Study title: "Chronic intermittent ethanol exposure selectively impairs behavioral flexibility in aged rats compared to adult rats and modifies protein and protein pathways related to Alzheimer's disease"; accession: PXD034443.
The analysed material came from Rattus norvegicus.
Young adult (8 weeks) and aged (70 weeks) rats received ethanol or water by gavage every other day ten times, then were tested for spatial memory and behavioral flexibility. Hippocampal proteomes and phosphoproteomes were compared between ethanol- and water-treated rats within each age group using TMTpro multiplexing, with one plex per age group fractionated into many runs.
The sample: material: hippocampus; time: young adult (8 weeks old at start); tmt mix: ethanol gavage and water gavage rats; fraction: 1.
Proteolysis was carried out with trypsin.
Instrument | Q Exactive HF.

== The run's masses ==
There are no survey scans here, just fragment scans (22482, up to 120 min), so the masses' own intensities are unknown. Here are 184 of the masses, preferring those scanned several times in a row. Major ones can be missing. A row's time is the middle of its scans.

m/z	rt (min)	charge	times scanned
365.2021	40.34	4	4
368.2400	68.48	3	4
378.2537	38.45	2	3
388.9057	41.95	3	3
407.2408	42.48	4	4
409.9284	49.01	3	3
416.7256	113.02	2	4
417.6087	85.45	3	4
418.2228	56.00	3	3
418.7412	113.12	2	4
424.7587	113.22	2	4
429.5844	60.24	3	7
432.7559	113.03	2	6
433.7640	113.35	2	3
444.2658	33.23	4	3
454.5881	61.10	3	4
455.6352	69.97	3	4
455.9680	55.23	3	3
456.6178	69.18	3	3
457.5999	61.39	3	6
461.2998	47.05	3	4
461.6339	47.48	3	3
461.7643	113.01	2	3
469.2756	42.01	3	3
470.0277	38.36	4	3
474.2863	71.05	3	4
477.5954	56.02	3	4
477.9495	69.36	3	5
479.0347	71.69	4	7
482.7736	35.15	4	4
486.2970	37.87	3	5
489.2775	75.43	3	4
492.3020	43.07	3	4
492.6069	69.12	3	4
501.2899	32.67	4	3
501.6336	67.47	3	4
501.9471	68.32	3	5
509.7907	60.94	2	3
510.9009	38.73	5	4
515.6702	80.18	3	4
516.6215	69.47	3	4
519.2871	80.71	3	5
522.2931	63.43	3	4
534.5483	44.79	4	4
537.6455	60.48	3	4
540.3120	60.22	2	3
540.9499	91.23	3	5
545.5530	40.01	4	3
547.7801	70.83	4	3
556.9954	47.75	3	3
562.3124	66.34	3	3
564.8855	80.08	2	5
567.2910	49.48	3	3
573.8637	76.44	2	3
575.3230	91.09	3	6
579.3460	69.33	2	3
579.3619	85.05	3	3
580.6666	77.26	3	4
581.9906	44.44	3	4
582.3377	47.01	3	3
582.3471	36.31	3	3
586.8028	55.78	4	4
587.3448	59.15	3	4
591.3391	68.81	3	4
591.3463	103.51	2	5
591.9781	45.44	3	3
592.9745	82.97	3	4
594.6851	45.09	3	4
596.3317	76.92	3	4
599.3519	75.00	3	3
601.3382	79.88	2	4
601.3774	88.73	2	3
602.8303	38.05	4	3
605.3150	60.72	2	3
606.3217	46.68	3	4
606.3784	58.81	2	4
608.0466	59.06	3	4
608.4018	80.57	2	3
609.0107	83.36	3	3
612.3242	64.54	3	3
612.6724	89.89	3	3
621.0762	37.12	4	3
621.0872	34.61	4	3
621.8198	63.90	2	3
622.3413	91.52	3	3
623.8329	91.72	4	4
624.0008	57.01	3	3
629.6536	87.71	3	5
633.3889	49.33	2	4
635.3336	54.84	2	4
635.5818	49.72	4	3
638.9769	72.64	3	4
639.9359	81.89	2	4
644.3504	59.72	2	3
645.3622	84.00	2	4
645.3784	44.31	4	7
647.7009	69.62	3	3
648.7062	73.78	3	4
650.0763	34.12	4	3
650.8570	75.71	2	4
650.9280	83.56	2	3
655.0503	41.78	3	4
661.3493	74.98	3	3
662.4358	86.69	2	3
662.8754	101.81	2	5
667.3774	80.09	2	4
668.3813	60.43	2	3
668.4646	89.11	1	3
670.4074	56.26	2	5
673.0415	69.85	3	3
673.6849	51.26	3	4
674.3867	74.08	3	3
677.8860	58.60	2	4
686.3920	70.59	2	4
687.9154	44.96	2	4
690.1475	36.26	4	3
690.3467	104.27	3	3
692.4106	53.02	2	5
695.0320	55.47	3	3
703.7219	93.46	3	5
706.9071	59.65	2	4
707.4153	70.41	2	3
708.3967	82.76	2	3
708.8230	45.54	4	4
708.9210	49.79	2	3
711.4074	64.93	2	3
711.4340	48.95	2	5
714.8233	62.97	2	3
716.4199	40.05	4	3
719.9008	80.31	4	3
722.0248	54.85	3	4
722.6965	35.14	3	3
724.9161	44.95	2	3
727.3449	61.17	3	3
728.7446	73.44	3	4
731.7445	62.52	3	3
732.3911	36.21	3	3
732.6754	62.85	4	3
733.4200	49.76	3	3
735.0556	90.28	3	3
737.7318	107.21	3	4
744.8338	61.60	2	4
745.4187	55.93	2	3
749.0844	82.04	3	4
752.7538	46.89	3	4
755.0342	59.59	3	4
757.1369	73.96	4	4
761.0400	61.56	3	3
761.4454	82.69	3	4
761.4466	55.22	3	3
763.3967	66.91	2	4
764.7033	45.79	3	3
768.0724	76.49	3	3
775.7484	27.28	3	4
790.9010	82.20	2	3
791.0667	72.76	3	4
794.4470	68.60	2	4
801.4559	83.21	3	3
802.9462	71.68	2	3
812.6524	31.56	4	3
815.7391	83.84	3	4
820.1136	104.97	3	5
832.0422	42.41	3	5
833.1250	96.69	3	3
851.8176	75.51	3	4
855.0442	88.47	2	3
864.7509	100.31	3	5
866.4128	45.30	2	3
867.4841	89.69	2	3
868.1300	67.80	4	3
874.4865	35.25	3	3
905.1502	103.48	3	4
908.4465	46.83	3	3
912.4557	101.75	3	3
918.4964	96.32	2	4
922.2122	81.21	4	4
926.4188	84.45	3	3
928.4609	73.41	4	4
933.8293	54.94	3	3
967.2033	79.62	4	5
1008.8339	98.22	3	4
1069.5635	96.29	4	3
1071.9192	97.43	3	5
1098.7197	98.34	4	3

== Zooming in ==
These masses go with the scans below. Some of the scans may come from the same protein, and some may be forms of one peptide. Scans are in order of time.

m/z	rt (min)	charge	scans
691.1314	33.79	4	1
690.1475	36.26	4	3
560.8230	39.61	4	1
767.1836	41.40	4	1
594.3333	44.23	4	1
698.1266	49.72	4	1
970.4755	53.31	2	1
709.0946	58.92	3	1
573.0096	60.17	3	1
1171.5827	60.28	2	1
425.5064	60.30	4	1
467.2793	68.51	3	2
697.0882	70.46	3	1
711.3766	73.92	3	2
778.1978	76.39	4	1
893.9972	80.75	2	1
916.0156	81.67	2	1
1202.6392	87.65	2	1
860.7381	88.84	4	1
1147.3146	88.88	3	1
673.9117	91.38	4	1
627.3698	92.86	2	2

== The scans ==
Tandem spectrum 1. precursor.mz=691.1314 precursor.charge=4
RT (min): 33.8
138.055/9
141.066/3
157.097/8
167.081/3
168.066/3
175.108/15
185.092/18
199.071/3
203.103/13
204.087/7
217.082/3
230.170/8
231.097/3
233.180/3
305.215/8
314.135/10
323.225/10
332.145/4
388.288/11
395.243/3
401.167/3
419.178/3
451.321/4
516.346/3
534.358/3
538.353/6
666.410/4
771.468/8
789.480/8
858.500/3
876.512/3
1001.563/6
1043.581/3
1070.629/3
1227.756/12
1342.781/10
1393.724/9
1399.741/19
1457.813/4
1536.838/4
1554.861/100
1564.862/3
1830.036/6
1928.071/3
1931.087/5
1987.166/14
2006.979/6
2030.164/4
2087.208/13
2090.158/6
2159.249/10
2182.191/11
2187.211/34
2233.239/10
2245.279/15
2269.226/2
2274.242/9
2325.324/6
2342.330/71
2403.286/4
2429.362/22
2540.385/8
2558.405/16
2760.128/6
Candidate: TTESPSATK(tmtpro)PDDK(tmtpro)EQSK(tmtpro) (0.99)
Source protein: Microtubule-associated protein 6 (Map6, Q63560)
Annotated peaks: [(451.321, "y1"), (538.353, "y2"), (666.410, "y3"), (1227.756, "y5"), (1342.781, "y6"), (1457.813, "y7"), (1554.861, "y8"), (1987.166, "y9"), (2159.249, "y11"), (203.103, "b2"), (332.145, "b3"), (419.178, "b4"), (1536.838, "y8-H2O"), (2325.324, "y13-H2O"), (185.092, "b2-H2O"), (314.135, "b3-H2O"), (401.167, "b4-H2O"), (175.108, "a2"), (789.480, "int. PSATK(tmtpro)"), (305.215, "cleaved tag")]

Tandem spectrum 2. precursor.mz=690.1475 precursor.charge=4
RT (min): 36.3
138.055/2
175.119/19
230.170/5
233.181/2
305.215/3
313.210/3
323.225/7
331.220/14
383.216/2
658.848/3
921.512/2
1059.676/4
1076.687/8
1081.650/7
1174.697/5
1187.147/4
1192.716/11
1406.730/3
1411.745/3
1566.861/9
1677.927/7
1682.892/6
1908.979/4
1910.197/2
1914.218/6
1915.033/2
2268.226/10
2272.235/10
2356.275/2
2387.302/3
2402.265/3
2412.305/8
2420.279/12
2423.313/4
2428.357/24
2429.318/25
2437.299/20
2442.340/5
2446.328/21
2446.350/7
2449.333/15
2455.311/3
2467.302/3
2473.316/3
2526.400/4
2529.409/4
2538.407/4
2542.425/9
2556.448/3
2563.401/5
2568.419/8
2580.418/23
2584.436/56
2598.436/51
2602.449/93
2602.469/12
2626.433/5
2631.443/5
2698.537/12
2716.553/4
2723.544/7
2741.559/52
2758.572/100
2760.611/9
Candidate: (tmtpro)-GEASK(tmtpro)PTTADN(deam)K(tmtpro)VVDRR (0.65); else another sequence or form (0.35)
Source protein: Microtubule-associated protein 6 (Map6, Q63560), if the peptide is right
Annotated peaks: [(175.119, "y1"), (331.220, "y2"), (1076.687, "y6"), (1081.650, "b5"), (1566.861, "b10"), (313.210, "y2-H2O"), (1174.697, "y7-NH3"), (305.215, "cleaved tag")]

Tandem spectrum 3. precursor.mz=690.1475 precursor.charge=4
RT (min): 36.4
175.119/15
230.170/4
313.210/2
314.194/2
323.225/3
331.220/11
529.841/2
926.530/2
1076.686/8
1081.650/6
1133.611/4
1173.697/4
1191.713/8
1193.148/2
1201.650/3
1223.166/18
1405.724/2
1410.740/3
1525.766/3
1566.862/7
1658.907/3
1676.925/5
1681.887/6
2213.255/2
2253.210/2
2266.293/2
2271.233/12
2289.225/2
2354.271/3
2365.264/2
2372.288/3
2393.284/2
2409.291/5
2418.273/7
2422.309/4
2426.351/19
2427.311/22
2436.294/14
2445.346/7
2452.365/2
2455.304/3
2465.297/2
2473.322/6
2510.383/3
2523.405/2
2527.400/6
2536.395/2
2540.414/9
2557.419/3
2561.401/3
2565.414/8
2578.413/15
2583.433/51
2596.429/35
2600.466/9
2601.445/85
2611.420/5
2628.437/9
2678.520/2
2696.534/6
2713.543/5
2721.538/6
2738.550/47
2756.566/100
Candidate: (tmtpro)-GEASK(tmtpro)PTTADN(deam)K(tmtpro)VVDRR (0.85); else another sequence or form (0.15)
Source protein: Microtubule-associated protein 6 (Map6, Q63560)
Annotated peaks: [(175.119, "y1"), (331.220, "y2"), (1076.686, "y6"), (1191.713, "y7"), (1676.925, "y12"), (1081.650, "b5"), (1566.862, "b10"), (1681.887, "b11"), (2213.255, "b13"), (313.210, "y2-H2O"), (314.194, "y2-NH3"), (529.841, "y6-H2O++"), (1173.697, "y7-H2O"), (1658.907, "y12-H2O")]

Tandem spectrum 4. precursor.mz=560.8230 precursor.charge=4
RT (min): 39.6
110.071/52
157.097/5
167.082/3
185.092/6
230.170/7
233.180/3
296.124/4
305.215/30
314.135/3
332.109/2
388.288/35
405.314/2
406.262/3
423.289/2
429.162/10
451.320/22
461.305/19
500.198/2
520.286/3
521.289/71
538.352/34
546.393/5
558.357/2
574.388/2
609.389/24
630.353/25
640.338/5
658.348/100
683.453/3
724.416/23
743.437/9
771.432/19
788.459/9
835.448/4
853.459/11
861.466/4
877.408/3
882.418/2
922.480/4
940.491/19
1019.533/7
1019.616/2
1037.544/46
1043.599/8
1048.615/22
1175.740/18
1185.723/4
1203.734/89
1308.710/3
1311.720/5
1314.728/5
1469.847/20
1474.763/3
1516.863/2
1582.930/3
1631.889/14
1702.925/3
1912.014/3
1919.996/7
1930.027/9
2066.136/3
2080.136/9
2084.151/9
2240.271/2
Candidate: (tmtpro)-TDHLK(tmtpro)PSEDASK(tmtpro) (0.99)
Source protein: Testis expressed 2 (Tex2, G3V9L1)
Annotated peaks: [(451.320, "y1"), (538.352, "y2"), (609.389, "y3"), (724.416, "y4"), (853.459, "y5"), (940.491, "y6"), (1037.544, "y7"), (1469.847, "y8"), (1582.930, "y9"), (406.262, "b1"), (521.289, "b2"), (658.348, "b3"), (771.432, "b4"), (1203.734, "b5"), (1516.863, "b8"), (1631.889, "b9"), (1702.925, "b10"), (835.448, "y5-H2O"), (922.480, "y6-H2O"), (1019.533, "y7-H2O"), (640.338, "b3-H2O"), (1185.723, "b5-H2O"), (630.353, "a3"), (743.437, "a4"), (1175.740, "a5"), (2240.271, "p"), (157.097, "int. PS-CO"), (167.082, "int. PS-H2O"), (185.092, "int. PS"), (296.124, "int. PSE-H2O"), (314.135, "int. PSE"), (332.109, "int. SED"), (429.162, "int. PSED"), (500.198, "int. PSEDA"), (546.393, "int. LK(tmtpro)"), (683.453, "int. HLK(tmtpro)"), (110.071, "Imm-H"), (305.215, "cleaved tag")]

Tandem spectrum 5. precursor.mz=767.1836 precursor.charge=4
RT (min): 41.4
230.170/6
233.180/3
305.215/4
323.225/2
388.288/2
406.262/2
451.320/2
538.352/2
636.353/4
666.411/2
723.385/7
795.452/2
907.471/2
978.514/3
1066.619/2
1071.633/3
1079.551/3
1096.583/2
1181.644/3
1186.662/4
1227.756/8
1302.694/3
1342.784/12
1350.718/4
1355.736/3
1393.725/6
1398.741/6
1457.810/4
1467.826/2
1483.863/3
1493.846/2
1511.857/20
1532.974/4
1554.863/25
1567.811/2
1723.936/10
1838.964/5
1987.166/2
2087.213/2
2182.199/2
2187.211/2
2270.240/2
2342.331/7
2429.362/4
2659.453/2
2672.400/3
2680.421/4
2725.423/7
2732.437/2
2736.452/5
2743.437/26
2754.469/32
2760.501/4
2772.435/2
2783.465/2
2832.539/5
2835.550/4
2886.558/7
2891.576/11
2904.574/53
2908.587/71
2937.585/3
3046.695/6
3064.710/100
Against scan 1, the neutral mass is about 304.21 Da heavier. Shared peaks include that scan's y1, y2, y3, y5, y6, y7, y8 and y9. Shifted by that mass: scan 1's b3 to 636.353, b4 to 723.385.
Candidate: (tmtpro)-TTESPSATK(tmtpro)PDDK(tmtpro)EQSK(tmtpro) (0.99)
Source protein: Microtubule-associated protein 6 (Map6, Q63560)
Annotated peaks: [(451.320, "y1"), (538.352, "y2"), (666.411, "y3"), (795.452, "y4"), (1227.756, "y5"), (1342.784, "y6"), (1457.810, "y7"), (1554.863, "y8"), (1987.166, "y9"), (406.262, "b1"), (636.353, "b3"), (723.385, "b4"), (907.471, "b6"), (978.514, "b7"), (1079.551, "b8"), (1511.857, "b9"), (1723.936, "b11"), (1838.964, "b12"), (1493.846, "b9-H2O"), (1483.863, "a9"), (305.215, "cleaved tag")]

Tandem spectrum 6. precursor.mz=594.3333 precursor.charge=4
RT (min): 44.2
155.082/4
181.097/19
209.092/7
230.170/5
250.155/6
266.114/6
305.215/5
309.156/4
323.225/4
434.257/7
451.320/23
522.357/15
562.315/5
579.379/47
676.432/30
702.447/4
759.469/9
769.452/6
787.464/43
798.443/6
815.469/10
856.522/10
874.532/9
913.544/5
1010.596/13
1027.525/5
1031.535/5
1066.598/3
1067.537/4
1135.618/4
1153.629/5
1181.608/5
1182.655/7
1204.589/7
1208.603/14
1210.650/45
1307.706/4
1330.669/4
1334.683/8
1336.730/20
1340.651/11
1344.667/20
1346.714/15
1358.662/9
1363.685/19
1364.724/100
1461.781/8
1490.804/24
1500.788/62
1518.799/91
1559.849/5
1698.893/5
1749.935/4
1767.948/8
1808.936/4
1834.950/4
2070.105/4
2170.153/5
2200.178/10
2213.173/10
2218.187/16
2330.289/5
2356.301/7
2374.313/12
Candidate: (tmtpro)-SNTADVPATEIPPTPQK(tmtpro) (0.65); else another sequence or form (0.35)
Source protein: CD55 molecule (Cromer blood group) (Cd55, A0A8I5XWT0), if the peptide is right
Annotated peaks: [(451.320, "y1"), (579.379, "y2"), (676.432, "y3"), (874.532, "y5"), (1500.788, "b12"), (1698.893, "b14"), (759.469, "y4-H2O"), (856.522, "y5-H2O"), (2374.313, "p"), (305.215, "cleaved tag")]

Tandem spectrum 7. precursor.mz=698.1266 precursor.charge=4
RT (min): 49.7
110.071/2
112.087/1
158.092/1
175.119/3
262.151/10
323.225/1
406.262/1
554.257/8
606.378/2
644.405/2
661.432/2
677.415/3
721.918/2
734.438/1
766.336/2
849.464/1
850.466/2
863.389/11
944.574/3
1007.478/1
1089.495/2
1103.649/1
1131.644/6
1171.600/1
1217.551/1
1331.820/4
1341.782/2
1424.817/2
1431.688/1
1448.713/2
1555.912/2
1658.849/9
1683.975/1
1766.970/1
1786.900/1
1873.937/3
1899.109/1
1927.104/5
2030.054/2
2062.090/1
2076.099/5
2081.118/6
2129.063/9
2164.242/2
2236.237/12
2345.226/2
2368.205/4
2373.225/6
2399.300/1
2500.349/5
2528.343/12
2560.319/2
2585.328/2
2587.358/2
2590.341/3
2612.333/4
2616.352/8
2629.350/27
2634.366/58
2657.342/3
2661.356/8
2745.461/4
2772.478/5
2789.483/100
Candidate: (tmtpro)-TVRPGTSQPITLQSRPPDYESR (0.99)
Source protein: SH3 and multiple ankyrin repeat domains protein 2 (Shank2, Q9QX74)
Annotated peaks: [(175.119, "y1"), (262.151, "y2"), (554.257, "y4"), (766.336, "y6"), (863.389, "y7"), (1448.713, "y12"), (1658.849, "y14"), (1786.900, "y15"), (1873.937, "y16"), (2129.063, "y19"), (406.262, "b1"), (661.432, "b3"), (1131.644, "b8"), (1341.782, "b10"), (721.918, "b11++"), (1555.912, "b12"), (1683.975, "b13"), (1927.104, "b15"), (2236.237, "b18"), (2399.300, "b19"), (2528.343, "b20"), (158.092, "y1-NH3"), (1089.495, "y9-NH3"), (1217.551, "y10-NH3"), (1431.688, "y12-NH3"), (644.405, "b3-NH3"), (1424.817, "b11-H2O"), (1103.649, "a8"), (1899.109, "a15"), (2500.349, "a20"), (2789.483, "p"), (112.087, "Imm-R-NH3")]

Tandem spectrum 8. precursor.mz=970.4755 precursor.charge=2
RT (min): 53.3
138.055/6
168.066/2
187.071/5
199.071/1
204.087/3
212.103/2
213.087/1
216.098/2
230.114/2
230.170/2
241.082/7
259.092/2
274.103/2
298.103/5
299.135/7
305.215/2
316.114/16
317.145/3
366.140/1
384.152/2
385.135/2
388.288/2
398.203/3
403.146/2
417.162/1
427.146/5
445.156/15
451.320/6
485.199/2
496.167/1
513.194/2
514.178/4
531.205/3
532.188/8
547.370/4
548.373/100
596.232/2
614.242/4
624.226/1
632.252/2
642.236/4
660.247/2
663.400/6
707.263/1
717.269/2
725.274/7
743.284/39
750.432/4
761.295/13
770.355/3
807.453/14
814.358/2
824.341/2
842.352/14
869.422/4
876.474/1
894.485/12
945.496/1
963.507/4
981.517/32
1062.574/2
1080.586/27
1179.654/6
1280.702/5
Candidate: (ac)-SEGESQTVVSSGSDPK(tmtpro) (0.99)
Source protein: Nuclear receptor-binding protein (Nrbp1, A0A8I6GAD6)
Annotated peaks: [(451.320, "y1"), (548.373, "y2"), (663.400, "y3"), (750.432, "y4"), (807.453, "y5"), (894.485, "y6"), (981.517, "y7"), (1080.586, "y8"), (1179.654, "y9"), (1280.702, "y10"), (259.092, "b2"), (316.114, "b3"), (445.156, "b4"), (532.188, "b5"), (660.247, "b6"), (761.295, "b7"), (876.474, "y6-H2O"), (963.507, "y7-H2O"), (1062.574, "y8-H2O"), (241.082, "b2-H2O"), (298.103, "b3-H2O"), (427.146, "b4-H2O"), (514.178, "b5-H2O"), (642.236, "b6-H2O"), (743.284, "b7-H2O"), (842.352, "b8-H2O"), (417.162, "a4"), (632.252, "a6"), (187.071, "int. EG"), (212.103, "int. QT-H2O"), (213.087, "int. DP"), (216.098, "int. SQ"), (230.114, "int. QT"), (274.103, "int. GES"), (299.135, "int. SQT-H2O"), (317.145, "int. SQT"), (403.146, "int. EGES"), (305.215, "cleaved tag")]

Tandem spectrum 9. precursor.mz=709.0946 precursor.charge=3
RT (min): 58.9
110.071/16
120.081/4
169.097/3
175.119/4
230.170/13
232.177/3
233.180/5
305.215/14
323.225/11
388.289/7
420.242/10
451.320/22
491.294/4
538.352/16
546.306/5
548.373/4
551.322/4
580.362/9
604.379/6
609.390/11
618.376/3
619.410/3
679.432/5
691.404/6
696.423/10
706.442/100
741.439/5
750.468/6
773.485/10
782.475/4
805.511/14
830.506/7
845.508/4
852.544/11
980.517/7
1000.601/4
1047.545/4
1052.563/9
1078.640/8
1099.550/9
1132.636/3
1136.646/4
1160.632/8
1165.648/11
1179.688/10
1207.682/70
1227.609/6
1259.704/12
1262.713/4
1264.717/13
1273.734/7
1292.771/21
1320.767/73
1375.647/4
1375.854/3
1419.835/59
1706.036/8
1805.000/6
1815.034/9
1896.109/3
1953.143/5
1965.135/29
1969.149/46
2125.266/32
Candidate: (tmtpro)-DK(tmtpro)PEEIVPASK(tmtpro) (0.99)
Source protein: SH3 and multiple ankyrin repeat domains protein 2 (Shank2, Q9QX74)
Annotated peaks: [(451.320, "y1"), (538.352, "y2"), (609.390, "y3"), (706.442, "y4"), (805.511, "y5"), (1273.734, "y9"), (1706.036, "y10"), (420.242, "b1"), (852.544, "b2"), (1078.640, "b4"), (1207.682, "b5"), (1320.767, "b6"), (1419.835, "b7"), (1179.688, "a5"), (1292.771, "a6"), (2125.266, "p"), (169.097, "int. PA"), (305.215, "cleaved tag")]

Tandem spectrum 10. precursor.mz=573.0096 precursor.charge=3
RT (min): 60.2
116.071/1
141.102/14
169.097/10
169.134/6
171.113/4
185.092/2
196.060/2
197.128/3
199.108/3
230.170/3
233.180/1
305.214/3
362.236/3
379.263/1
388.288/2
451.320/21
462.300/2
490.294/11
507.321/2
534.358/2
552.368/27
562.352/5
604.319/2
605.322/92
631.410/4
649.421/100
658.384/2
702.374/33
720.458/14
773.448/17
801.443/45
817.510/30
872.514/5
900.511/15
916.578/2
Candidate: (tmtpro)-GQDPVVPAPTK(tmtpro) (0.99)
Source protein: Microtubule-associated protein 6 (Map6, Q63560)
Annotated peaks: [(451.320, "y1"), (552.368, "y2"), (649.421, "y3"), (720.458, "y4"), (817.510, "y5"), (916.578, "y6"), (362.236, "b1"), (490.294, "b2"), (605.322, "b3"), (702.374, "b4"), (801.443, "b5"), (900.511, "b6"), (534.358, "y2-H2O"), (631.410, "y3-H2O"), (462.300, "a2"), (773.448, "a5"), (872.514, "a6"), (141.102, "int. PA-CO"), (169.097, "int. PA"), (169.134, "int. PV-CO"), (171.113, "int. PT-CO"), (197.128, "int. PV"), (199.108, "int. PT"), (305.214, "cleaved tag")]

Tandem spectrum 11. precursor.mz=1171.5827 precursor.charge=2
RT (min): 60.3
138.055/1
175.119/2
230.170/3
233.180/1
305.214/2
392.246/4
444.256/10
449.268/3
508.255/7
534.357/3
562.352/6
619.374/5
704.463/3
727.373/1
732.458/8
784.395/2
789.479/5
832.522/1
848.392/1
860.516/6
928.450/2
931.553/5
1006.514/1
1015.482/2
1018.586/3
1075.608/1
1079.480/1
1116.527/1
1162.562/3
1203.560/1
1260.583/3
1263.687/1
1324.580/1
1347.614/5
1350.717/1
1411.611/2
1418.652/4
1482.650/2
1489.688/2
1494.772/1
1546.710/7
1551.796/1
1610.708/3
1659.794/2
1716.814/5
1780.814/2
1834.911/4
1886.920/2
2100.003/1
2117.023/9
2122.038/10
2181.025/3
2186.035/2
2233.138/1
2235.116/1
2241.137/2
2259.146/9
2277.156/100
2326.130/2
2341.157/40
Candidate: (tmtpro)-SGLGLGAASGSTSGSGPADSVM(ox)R (0.99)
Source protein: Microtubule-associated protein 6 (Map6, Q63560)
Annotated peaks: [(175.119, "y1"), (508.255, "y4"), (848.392, "y8"), (1079.480, "y11"), (1324.580, "y14"), (1411.611, "y15"), (1482.650, "y16"), (1610.708, "y18"), (1780.814, "y20"), (392.246, "b1"), (449.268, "b2"), (562.352, "b3"), (619.374, "b4"), (732.458, "b5"), (789.479, "b6"), (860.516, "b7"), (931.553, "b8"), (1018.586, "b9"), (1075.608, "b10"), (1263.687, "b12"), (1350.717, "b13"), (1494.772, "b15"), (1551.796, "b16"), (1834.911, "b19"), (444.256, "y4-CH4SO"), (727.373, "y7-CH4SO"), (784.395, "y8-CH4SO"), (928.450, "y10-CH4SO"), (1015.482, "y11-CH4SO"), (1116.527, "y12-CH4SO"), (1203.560, "y13-CH4SO"), (1260.583, "y14-CH4SO"), (1347.614, "y15-CH4SO"), (1418.652, "y16-CH4SO"), (1489.688, "y17-CH4SO"), (1546.710, "y18-CH4SO"), (1659.794, "y19-CH4SO"), (1716.814, "y20-CH4SO"), (1886.920, "y22-CH4SO"), (534.357, "a3"), (704.463, "a5"), (832.522, "a7"), (305.214, "cleaved tag")]

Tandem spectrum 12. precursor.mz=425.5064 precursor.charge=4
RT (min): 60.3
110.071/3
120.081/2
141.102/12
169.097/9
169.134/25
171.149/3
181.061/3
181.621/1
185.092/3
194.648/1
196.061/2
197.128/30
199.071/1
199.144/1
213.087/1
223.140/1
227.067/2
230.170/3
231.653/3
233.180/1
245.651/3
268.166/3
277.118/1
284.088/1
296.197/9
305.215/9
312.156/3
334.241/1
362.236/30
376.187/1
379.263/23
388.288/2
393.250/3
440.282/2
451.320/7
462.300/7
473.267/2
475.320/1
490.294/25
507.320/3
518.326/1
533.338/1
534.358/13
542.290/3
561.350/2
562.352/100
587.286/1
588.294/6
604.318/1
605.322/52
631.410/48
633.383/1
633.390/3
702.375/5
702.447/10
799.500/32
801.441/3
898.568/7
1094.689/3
Against scan 10, this peptide measures about 18.01 Da lighter. The peaks in common include that scan's b1, b2, b3, b4, b5 and y1. Shifted by that mass: scan 10's y2 to 534.358, y3 to 631.410, y4 to 702.447, y5 to 799.500, y6 to 898.568.
Candidate: (tmtpro)-GQDPVVPAPT(-h2o)K(tmtpro) (0.90)
Source protein: Microtubule-associated protein 6 (Map6, Q63560)
Annotated peaks: [(451.320, "y1"), (534.358, "y2"), (631.410, "y3"), (702.447, "y4"), (799.500, "y5"), (898.568, "y6"), (1094.689, "y8"), (362.236, "b1"), (490.294, "b2"), (605.322, "b3"), (702.375, "b4"), (801.441, "b5"), (473.267, "b2-NH3"), (588.294, "b3-NH3"), (334.241, "a1"), (462.300, "a2"), (141.102, "int. PA-CO"), (169.097, "int. PA"), (169.134, "int. PV-CO"), (171.149, "int. VV-CO"), (185.092, "int. DP-CO"), (197.128, "int. PV"), (199.144, "int. VV"), (213.087, "int. DP"), (268.166, "int. VPA"), (296.197, "int. PVV"), (312.156, "int. DPV"), (393.250, "int. PVVP"), (305.215, "cleaved tag")]

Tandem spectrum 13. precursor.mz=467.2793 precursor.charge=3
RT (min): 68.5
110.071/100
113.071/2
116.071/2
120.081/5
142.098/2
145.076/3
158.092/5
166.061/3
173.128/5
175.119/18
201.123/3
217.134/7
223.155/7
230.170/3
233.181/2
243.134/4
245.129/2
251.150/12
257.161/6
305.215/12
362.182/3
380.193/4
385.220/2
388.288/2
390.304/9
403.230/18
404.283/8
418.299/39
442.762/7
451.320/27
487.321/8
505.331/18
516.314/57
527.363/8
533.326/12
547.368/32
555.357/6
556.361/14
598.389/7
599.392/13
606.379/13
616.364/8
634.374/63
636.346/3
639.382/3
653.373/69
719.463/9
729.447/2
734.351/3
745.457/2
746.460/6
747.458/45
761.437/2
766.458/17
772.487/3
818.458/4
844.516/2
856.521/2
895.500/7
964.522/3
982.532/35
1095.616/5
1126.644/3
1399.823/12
Candidate: (tmtpro)-LSELHLEVR (0.99)
Source protein: Protein kinase C and casein kinase substrate in neurons 3 (Pacsin3, A0A8I6AS02)
Annotated peaks: [(175.119, "y1"), (403.230, "y3"), (516.314, "y4"), (653.373, "y5"), (766.458, "y6"), (895.500, "y7"), (982.532, "y8"), (418.299, "b1"), (505.331, "b2"), (634.374, "b3"), (747.458, "b4"), (442.762, "b5++"), (1126.644, "b7"), (158.092, "y1-NH3"), (257.161, "y2-NH3"), (385.220, "y3-H2O"), (636.346, "y5-NH3"), (964.522, "y8-H2O"), (487.321, "b2-H2O"), (616.364, "b3-H2O"), (729.447, "b4-H2O"), (390.304, "a1"), (606.379, "a3"), (719.463, "a4"), (1399.823, "p"), (223.155, "int. LH-CO"), (243.134, "int. EL"), (251.150, "int. LH"), (362.182, "int. ELH-H2O"), (380.193, "int. ELH"), (110.071, "Imm-H"), (305.215, "cleaved tag")]

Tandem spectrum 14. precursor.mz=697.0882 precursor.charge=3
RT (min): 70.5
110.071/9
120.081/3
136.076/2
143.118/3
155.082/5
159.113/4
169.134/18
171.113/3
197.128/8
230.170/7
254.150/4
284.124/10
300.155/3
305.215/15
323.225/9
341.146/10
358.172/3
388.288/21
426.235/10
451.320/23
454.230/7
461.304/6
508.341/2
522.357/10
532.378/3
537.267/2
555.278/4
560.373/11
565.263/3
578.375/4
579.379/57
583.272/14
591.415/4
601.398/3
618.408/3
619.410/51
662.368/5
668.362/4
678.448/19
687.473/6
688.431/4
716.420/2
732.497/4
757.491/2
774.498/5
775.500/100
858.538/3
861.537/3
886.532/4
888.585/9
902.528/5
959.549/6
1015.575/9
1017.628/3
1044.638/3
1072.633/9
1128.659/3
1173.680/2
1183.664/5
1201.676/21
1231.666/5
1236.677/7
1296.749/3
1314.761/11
Candidate: SVK(tmtpro)PGEGLELPVGAK(tmtpro) (0.99)
Source protein: SH3 and multiple ankyrin repeat domains protein 2 (Shank2, Q9QX74)
Annotated peaks: [(451.320, "y1"), (522.357, "y2"), (579.379, "y3"), (678.448, "y4"), (775.500, "y5"), (888.585, "y6"), (1017.628, "y7"), (619.410, "b3"), (902.528, "b6"), (959.549, "b7"), (1072.633, "b8"), (1201.676, "b9"), (1314.761, "b10"), (601.398, "b3-H2O"), (1183.664, "b9-H2O"), (1296.749, "b10-H2O"), (159.113, "a2"), (591.415, "a3"), (1044.638, "a8"), (1173.680, "a9"), (143.118, "int. GL-CO"), (155.082, "int. PG"), (169.134, "int. PV-CO"), (171.113, "int. GL"), (197.128, "int. PV"), (254.150, "int. PVG"), (284.124, "int. PGE"), (300.155, "int. EGL"), (341.146, "int. PGEG"), (454.230, "int. PGEGL"), (532.378, "int. VK(tmtpro)"), (583.272, "int. PGEGLE"), (305.215, "cleaved tag")]

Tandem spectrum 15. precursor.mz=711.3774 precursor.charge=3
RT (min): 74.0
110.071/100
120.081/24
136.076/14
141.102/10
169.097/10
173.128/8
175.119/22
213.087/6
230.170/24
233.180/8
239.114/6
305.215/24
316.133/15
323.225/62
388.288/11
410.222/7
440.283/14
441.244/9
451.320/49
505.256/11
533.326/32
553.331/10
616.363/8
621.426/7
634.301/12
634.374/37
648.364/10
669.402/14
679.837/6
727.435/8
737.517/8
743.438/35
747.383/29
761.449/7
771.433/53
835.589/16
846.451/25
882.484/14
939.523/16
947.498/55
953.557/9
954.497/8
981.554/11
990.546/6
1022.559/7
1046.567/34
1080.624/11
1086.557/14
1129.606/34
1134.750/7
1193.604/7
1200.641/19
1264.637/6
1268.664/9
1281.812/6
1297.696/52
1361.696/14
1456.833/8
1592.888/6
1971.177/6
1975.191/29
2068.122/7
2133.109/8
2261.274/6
Candidate: (tmtpro)-LDTHPAM(ox)VTVLEMGAAR (0.99)
Source protein: Heat shock protein 75 kDa, mitochondrial (Trap1, Q5XHZ0)
Annotated peaks: [(175.119, "y1"), (505.256, "y5"), (634.301, "y6"), (747.383, "y7"), (846.451, "y8"), (947.498, "y9"), (1046.567, "y10"), (1193.604, "y11"), (1264.637, "y12"), (1361.696, "y13"), (533.326, "b2"), (634.374, "b3"), (771.433, "b4"), (939.523, "b6"), (1086.557, "b7"), (1129.606, "y11-CH4SO"), (1200.641, "y12-CH4SO"), (1297.696, "y13-CH4SO"), (616.363, "b3-H2O"), (1022.559, "b7-CH4SO"), (1268.664, "b9-H2O"), (743.438, "a4"), (141.102, "int. PA-CO"), (169.097, "int. PA"), (239.114, "int. TH"), (316.133, "int. PAM(ox)"), (110.071, "Imm-H"), (305.215, "cleaved tag")]

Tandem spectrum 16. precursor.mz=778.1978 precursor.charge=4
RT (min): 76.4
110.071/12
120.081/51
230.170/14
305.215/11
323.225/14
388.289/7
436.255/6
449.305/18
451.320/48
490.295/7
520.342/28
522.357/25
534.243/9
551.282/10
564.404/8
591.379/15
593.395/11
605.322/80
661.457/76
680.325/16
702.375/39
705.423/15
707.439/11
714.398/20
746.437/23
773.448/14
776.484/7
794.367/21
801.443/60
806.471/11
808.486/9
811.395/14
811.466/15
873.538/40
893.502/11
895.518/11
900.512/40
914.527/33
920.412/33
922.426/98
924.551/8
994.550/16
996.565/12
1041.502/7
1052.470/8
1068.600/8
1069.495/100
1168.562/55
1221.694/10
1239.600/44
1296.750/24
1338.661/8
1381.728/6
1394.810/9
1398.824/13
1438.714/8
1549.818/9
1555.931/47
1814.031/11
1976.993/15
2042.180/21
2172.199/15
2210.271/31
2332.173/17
Relative to scan 10, this peptide measures about 1392.76 Da heavier. Recurring here: that scan's b2, b3, b4, b5, b6 and y1. Shifted by that mass: scan 10's y3 to 2042.180 (y14 here), y5 to 2210.271 (y16 here).
Candidate: (tmtpro)-GQDPVVPAPTK(tmtpro)DPGPTAPDPLK(tmtpro) (0.99)
Source protein: Microtubule-associated protein 6 (Map6, Q63560)
Annotated peaks: [(451.320, "y1"), (564.404, "y2"), (661.457, "y3"), (776.484, "y4"), (873.538, "y5"), (1296.750, "y10"), (2042.180, "y14"), (2210.271, "y16"), (490.295, "b2"), (605.322, "b3"), (702.375, "b4"), (801.443, "b5"), (900.512, "b6"), (1068.600, "b8"), (1814.031, "b12"), (773.448, "a5"), (746.437, "int. PTK(tmtpro)D"), (914.527, "int. PAPTK(tmtpro)D"), (305.215, "cleaved tag")]

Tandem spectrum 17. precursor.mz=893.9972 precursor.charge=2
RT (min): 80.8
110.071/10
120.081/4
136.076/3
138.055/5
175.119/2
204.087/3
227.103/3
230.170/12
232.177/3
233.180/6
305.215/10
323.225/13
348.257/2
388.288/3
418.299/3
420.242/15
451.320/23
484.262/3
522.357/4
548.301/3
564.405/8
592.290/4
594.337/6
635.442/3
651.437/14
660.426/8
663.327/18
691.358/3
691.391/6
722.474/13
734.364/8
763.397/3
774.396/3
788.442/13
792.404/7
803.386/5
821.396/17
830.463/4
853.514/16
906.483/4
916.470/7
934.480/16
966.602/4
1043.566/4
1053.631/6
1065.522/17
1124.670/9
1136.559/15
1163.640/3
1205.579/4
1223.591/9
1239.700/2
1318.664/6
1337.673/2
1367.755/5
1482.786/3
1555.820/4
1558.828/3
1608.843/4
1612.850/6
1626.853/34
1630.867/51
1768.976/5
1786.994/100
Candidate: (tmtpro)-DQN(deam)ASIMASLK(tmtpro) (0.99)
Source protein: Microtubule-associated protein 6 (Map6, Q63560)
Annotated peaks: [(451.320, "y1"), (564.405, "y2"), (651.437, "y3"), (722.474, "y4"), (853.514, "y5"), (966.602, "y6"), (1053.631, "y7"), (1124.670, "y8"), (1239.700, "y9"), (1367.755, "y10"), (420.242, "b1"), (548.301, "b2"), (663.327, "b3"), (734.364, "b4"), (821.396, "b5"), (934.480, "b6"), (1065.522, "b7"), (1136.559, "b8"), (1223.591, "b9"), (803.386, "b5-H2O"), (916.470, "b6-H2O"), (1205.579, "b9-H2O"), (1318.664, "b10-H2O"), (906.483, "a6"), (1786.994, "p"), (305.215, "cleaved tag")]

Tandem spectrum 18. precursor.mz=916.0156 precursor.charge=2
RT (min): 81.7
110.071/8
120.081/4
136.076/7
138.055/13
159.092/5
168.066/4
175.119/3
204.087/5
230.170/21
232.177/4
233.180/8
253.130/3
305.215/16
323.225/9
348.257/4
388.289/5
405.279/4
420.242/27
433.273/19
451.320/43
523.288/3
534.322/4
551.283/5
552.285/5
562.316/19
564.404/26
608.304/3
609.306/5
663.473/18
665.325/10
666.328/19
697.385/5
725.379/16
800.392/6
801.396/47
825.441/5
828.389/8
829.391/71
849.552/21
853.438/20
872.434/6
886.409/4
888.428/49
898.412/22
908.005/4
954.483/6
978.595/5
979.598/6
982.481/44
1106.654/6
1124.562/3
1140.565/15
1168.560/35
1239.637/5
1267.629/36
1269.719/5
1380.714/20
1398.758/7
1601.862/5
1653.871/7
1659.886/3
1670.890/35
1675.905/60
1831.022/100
Candidate: (tmtpro)-QEYQEWVIK(tmtpro) (0.99)
Source protein: FERRY endosomal RAB5 effector complex subunit 3 (Ferry3, D4A770)
Annotated peaks: [(451.320, "y1"), (564.404, "y2"), (663.473, "y3"), (849.552, "y4"), (978.595, "y5"), (1106.654, "y6"), (1269.719, "y7"), (1398.758, "y8"), (433.273, "b1"), (562.316, "b2"), (725.379, "b3"), (853.438, "b4"), (982.481, "b5"), (1168.560, "b6"), (1267.629, "b7"), (1380.714, "b8"), (405.279, "a1"), (534.322, "a2"), (697.385, "a3"), (825.441, "a4"), (954.483, "a5"), (1140.565, "a6"), (1239.637, "a7"), (1831.022, "p"), (136.076, "Imm-Y"), (159.092, "Imm-W"), (305.215, "cleaved tag"), (979.598, "y5 M+1")]

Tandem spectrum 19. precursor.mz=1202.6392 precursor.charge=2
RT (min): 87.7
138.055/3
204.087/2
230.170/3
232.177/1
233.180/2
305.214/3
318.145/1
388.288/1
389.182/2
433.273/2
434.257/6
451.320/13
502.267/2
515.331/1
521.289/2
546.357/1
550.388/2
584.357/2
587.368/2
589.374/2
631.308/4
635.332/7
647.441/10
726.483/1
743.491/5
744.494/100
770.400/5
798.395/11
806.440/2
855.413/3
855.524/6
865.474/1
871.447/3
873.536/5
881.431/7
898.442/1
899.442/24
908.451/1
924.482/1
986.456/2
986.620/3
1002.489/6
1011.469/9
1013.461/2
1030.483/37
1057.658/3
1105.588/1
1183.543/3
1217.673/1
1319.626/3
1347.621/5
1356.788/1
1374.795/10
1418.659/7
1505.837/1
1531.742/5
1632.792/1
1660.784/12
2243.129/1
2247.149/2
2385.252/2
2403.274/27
Candidate: (tmtpro)-ESNYTMPGYALEPPVK(tmtpro) (0.99)
Source protein: Deaminated glutathione amidase (Nit1, Q7TQ94)
Annotated peaks: [(451.320, "y1"), (550.388, "y2"), (647.441, "y3"), (744.494, "y4"), (873.536, "y5"), (986.620, "y6"), (1057.658, "y7"), (1374.795, "y10"), (1505.837, "y11"), (434.257, "b1"), (521.289, "b2"), (635.332, "b3"), (798.395, "b4"), (899.442, "b5"), (1030.483, "b6"), (1347.621, "b9"), (1418.659, "b10"), (1531.742, "b11"), (1660.784, "b12"), (726.483, "y4-H2O"), (855.524, "y5-H2O"), (1356.788, "y10-H2O"), (881.431, "b5-H2O"), (1013.461, "b6-NH3"), (770.400, "a4"), (871.447, "a5"), (1002.489, "a6"), (1319.626, "a9"), (1632.792, "a12"), (318.145, "int. PGY"), (389.182, "int. PGYA"), (502.267, "int. PGYAL"), (631.308, "int. PGYALE"), (305.214, "cleaved tag")]

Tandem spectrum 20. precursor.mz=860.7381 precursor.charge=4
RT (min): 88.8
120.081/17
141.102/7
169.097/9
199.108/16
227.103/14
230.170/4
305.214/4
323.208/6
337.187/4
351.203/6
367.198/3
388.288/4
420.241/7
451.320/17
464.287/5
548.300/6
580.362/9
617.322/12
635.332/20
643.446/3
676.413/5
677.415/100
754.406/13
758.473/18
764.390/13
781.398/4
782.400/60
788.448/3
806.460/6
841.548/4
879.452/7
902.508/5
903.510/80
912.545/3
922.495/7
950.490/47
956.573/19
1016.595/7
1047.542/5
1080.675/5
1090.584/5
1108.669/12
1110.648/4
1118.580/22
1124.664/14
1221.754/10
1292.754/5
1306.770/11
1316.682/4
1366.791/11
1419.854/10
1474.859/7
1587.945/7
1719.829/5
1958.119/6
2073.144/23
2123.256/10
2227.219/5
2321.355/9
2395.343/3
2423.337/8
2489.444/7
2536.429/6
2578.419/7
Candidate: (tmtpro)-DQSFPAPAPTPLK(tmtpro)DPGPVIPEPEK(tmtpro) (0.99)
Source protein: Microtubule-associated protein 6 (Map6, Q63560)
Annotated peaks: [(451.320, "y1"), (580.362, "y2"), (677.415, "y3"), (806.460, "y4"), (903.510, "y5"), (1016.595, "y6"), (1366.791, "y10"), (420.241, "b1"), (548.300, "b2"), (635.332, "b3"), (782.400, "b4"), (879.452, "b5"), (950.490, "b6"), (1047.542, "b7"), (1118.580, "b8"), (1316.682, "b10"), (788.448, "y4-H2O"), (617.322, "b3-H2O"), (764.390, "b4-H2O"), (754.406, "a4"), (922.495, "a6"), (1090.584, "a8"), (141.102, "int. PA-CO"), (169.097, "int. PA"), (199.108, "int. PT"), (227.103, "int. PE"), (337.187, "int. PAPA"), (351.203, "int. PGPV"), (367.198, "int. PAPT"), (464.287, "int. PGPVI"), (643.446, "int. PLK(tmtpro)"), (758.473, "int. PLK(tmtpro)D"), (841.548, "int. PTPLK(tmtpro)"), (912.545, "int. PLK(tmtpro)DPG"), (956.573, "int. PTPLK(tmtpro)D"), (120.081, "Imm-F"), (305.214, "cleaved tag")]

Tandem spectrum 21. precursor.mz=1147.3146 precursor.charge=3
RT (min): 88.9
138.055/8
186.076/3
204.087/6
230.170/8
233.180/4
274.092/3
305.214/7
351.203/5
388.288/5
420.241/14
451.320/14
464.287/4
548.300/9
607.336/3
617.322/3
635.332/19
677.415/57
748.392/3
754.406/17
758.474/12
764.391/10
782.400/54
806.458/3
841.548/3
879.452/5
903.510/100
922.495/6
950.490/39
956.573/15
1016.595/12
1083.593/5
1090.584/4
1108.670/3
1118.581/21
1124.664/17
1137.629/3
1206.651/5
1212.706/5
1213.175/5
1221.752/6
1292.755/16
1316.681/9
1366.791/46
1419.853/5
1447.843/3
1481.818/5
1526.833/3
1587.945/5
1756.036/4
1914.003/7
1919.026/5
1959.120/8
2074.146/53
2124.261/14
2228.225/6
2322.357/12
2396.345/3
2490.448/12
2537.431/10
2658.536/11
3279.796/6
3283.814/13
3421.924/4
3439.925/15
The same neutral mass as scan 20, in a different charge state and at about the same time. Recurring here: that scan's b8, b10, y1, y3, y4, y5, y6 and y10.
Candidate: (tmtpro)-DQSFPAPAPTPLK(tmtpro)DPGPVIPEPEK(tmtpro) (0.99)
Source protein: Microtubule-associated protein 6 (Map6, Q63560)
Annotated peaks: [(451.320, "y1"), (677.415, "y3"), (806.458, "y4"), (903.510, "y5"), (1016.595, "y6"), (1212.706, "y8"), (1366.791, "y10"), (1481.818, "y11"), (2124.261, "y14"), (2322.357, "y16"), (2490.448, "y18"), (2658.536, "y20"), (420.241, "b1"), (548.300, "b2"), (635.332, "b3"), (782.400, "b4"), (879.452, "b5"), (950.490, "b6"), (1118.581, "b8"), (1316.681, "b10"), (1959.120, "b13"), (2074.146, "b14"), (2228.225, "b16"), (2537.431, "b19"), (617.322, "b3-H2O"), (764.391, "b4-H2O"), (607.336, "a3"), (754.406, "a4"), (922.495, "a6"), (1090.584, "a8"), (3439.925, "p"), (351.203, "int. PGPV"), (464.287, "int. PGPVI"), (758.474, "int. PLK(tmtpro)D"), (841.548, "int. PTPLK(tmtpro)"), (956.573, "int. PTPLK(tmtpro)D"), (305.214, "cleaved tag")]

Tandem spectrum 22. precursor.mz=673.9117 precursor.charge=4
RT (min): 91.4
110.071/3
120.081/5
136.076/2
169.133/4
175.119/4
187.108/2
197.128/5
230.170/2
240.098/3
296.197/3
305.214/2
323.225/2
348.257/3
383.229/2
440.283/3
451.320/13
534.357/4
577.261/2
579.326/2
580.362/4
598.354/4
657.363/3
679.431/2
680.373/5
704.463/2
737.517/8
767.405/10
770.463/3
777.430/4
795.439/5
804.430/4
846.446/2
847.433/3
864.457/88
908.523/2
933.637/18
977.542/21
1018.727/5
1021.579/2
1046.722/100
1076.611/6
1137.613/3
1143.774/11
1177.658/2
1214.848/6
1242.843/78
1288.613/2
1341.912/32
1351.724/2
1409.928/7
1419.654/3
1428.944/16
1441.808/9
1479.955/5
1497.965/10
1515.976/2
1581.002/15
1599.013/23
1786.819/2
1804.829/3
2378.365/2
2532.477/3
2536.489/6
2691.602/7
Candidate: (tmtpro)-K(tmtpro)PVIPVVSSTVLPSTYQIR (0.99)
Source protein: Phosphoinositide 3-kinase regulatory subunit 4 (Pik3r4, P0C0R5)
Annotated peaks: [(175.119, "y1"), (579.326, "y4"), (680.373, "y5"), (767.405, "y6"), (864.457, "y7"), (977.542, "y8"), (1076.611, "y9"), (1177.658, "y10"), (1351.724, "y12"), (737.517, "b1"), (933.637, "b3"), (1046.722, "b4"), (1143.774, "b5"), (1242.843, "b6"), (1341.912, "b7"), (1428.944, "b8"), (1515.976, "b9"), (846.446, "y7-H2O"), (847.433, "y7-NH3"), (1497.965, "b9-H2O"), (1599.013, "b10-H2O"), (1018.727, "a4"), (1214.848, "a6"), (169.133, "int. PV-CO"), (187.108, "int. VS"), (197.128, "int. PV"), (296.197, "int. PVV"), (383.229, "int. PVVS"), (577.261, "int. PSTYQ"), (136.076, "Imm-Y"), (305.214, "cleaved tag")]

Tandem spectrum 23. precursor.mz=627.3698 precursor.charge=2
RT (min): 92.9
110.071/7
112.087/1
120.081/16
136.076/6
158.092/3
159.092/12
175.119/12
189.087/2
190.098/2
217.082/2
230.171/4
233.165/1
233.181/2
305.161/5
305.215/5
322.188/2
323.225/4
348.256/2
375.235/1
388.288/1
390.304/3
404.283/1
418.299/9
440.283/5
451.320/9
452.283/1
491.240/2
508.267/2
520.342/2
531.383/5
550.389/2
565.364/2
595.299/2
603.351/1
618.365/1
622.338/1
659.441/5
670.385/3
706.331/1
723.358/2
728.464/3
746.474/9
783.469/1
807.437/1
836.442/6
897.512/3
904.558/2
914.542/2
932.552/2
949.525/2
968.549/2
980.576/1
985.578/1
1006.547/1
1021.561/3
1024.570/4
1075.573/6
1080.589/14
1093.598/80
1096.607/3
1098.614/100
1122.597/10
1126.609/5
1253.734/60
Candidate: (tmtpro)-LIQSWFR (0.80); else (tmtpro)-LLQSWFR (0.20)
These differ only by I and L, which have the same mass.
Source protein: Threonine synthase-like 1 (Thnsl1, E9PTK4)
Annotated peaks, assuming the first: [(175.119, "y1"), (322.188, "y2"), (508.267, "y3"), (595.299, "y4"), (723.358, "y5"), (836.442, "y6"), (418.299, "b1"), (531.383, "b2"), (659.441, "b3"), (746.474, "b4"), (932.552, "b5"), (158.092, "y1-NH3"), (305.161, "y2-NH3"), (491.240, "y3-NH3"), (706.331, "y5-NH3"), (728.464, "b4-H2O"), (914.542, "b5-H2O"), (390.304, "a1"), (904.558, "a5"), (618.365, "p-H2O++"), (1253.734, "p"), (112.087, "Imm-R-NH3"), (120.081, "Imm-F"), (159.092, "Imm-W"), (305.215, "cleaved tag")]

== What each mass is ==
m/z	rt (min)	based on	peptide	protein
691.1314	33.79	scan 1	TTESPSATK(tmtpro)PDDK(tmtpro)EQSK(tmtpro)	Map6
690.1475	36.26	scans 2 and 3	(tmtpro)-GEASK(tmtpro)PTTADN(deam)K(tmtpro)VVDRR	Map6
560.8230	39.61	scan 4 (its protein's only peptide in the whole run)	(tmtpro)-TDHLK(tmtpro)PSEDASK(tmtpro)	Tex2 (rests on one peptide)
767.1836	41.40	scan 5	(tmtpro)-TTESPSATK(tmtpro)PDDK(tmtpro)EQSK(tmtpro)	Map6
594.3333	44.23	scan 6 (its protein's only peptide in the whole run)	(tmtpro)-SNTADVPATEIPPTPQK(tmtpro) (uncertain)	Cd55, if the peptide is right (rests on one peptide)
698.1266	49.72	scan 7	(tmtpro)-TVRPGTSQPITLQSRPPDYESR	Shank2
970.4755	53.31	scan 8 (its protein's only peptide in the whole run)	(ac)-SEGESQTVVSSGSDPK(tmtpro)	Nrbp1 (rests on one peptide)
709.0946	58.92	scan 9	(tmtpro)-DK(tmtpro)PEEIVPASK(tmtpro)	Shank2
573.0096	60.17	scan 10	(tmtpro)-GQDPVVPAPTK(tmtpro)	Map6
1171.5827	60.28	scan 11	(tmtpro)-SGLGLGAASGSTSGSGPADSVM(ox)R	Map6
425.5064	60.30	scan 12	(tmtpro)-GQDPVVPAPT(-h2o)K(tmtpro)	Map6
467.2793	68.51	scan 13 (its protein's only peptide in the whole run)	(tmtpro)-LSELHLEVR	Pacsin3 (rests on one peptide)
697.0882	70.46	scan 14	SVK(tmtpro)PGEGLELPVGAK(tmtpro)	Shank2
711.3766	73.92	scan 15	(tmtpro)-LDTHPAM(ox)VTVLEMGAAR	Trap1
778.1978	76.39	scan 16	(tmtpro)-GQDPVVPAPTK(tmtpro)DPGPTAPDPLK(tmtpro)	Map6
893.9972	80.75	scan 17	(tmtpro)-DQN(deam)ASIMASLK(tmtpro)	Map6
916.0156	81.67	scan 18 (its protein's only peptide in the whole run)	(tmtpro)-QEYQEWVIK(tmtpro)	Ferry3 (rests on one peptide)
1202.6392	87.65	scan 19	(tmtpro)-ESNYTMPGYALEPPVK(tmtpro)	Nit1
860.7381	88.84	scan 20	(tmtpro)-DQSFPAPAPTPLK(tmtpro)DPGPVIPEPEK(tmtpro)	Map6
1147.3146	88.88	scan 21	(tmtpro)-DQSFPAPAPTPLK(tmtpro)DPGPVIPEPEK(tmtpro)	Map6
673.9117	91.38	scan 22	(tmtpro)-K(tmtpro)PVIPVVSSTVLPSTYQIR	Pik3r4
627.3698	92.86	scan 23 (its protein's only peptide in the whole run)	(tmtpro)-LIQSWFR (I or L uncertain)	Thnsl1 (rests on one peptide)

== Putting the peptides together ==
- Scans 1, 3, 5, 10, 11, 12, 16, 17, 20 and 21: 7 peptides of Microtubule-associated protein 6 (Map6, Q63560). These scans cover residues 98-120, 517-533, 587-603, 756-779, 791-801 and 898-919 of its 952 residues. Scan 2 may belong here too.
- Scans 7, 9 and 14: 3 peptides of SH3 and multiple ankyrin repeat domains protein 2 (Shank2, Q9QX74). These scans cover residues 396-406, 1264-1278 and 1304-1325 of its 1474 residues.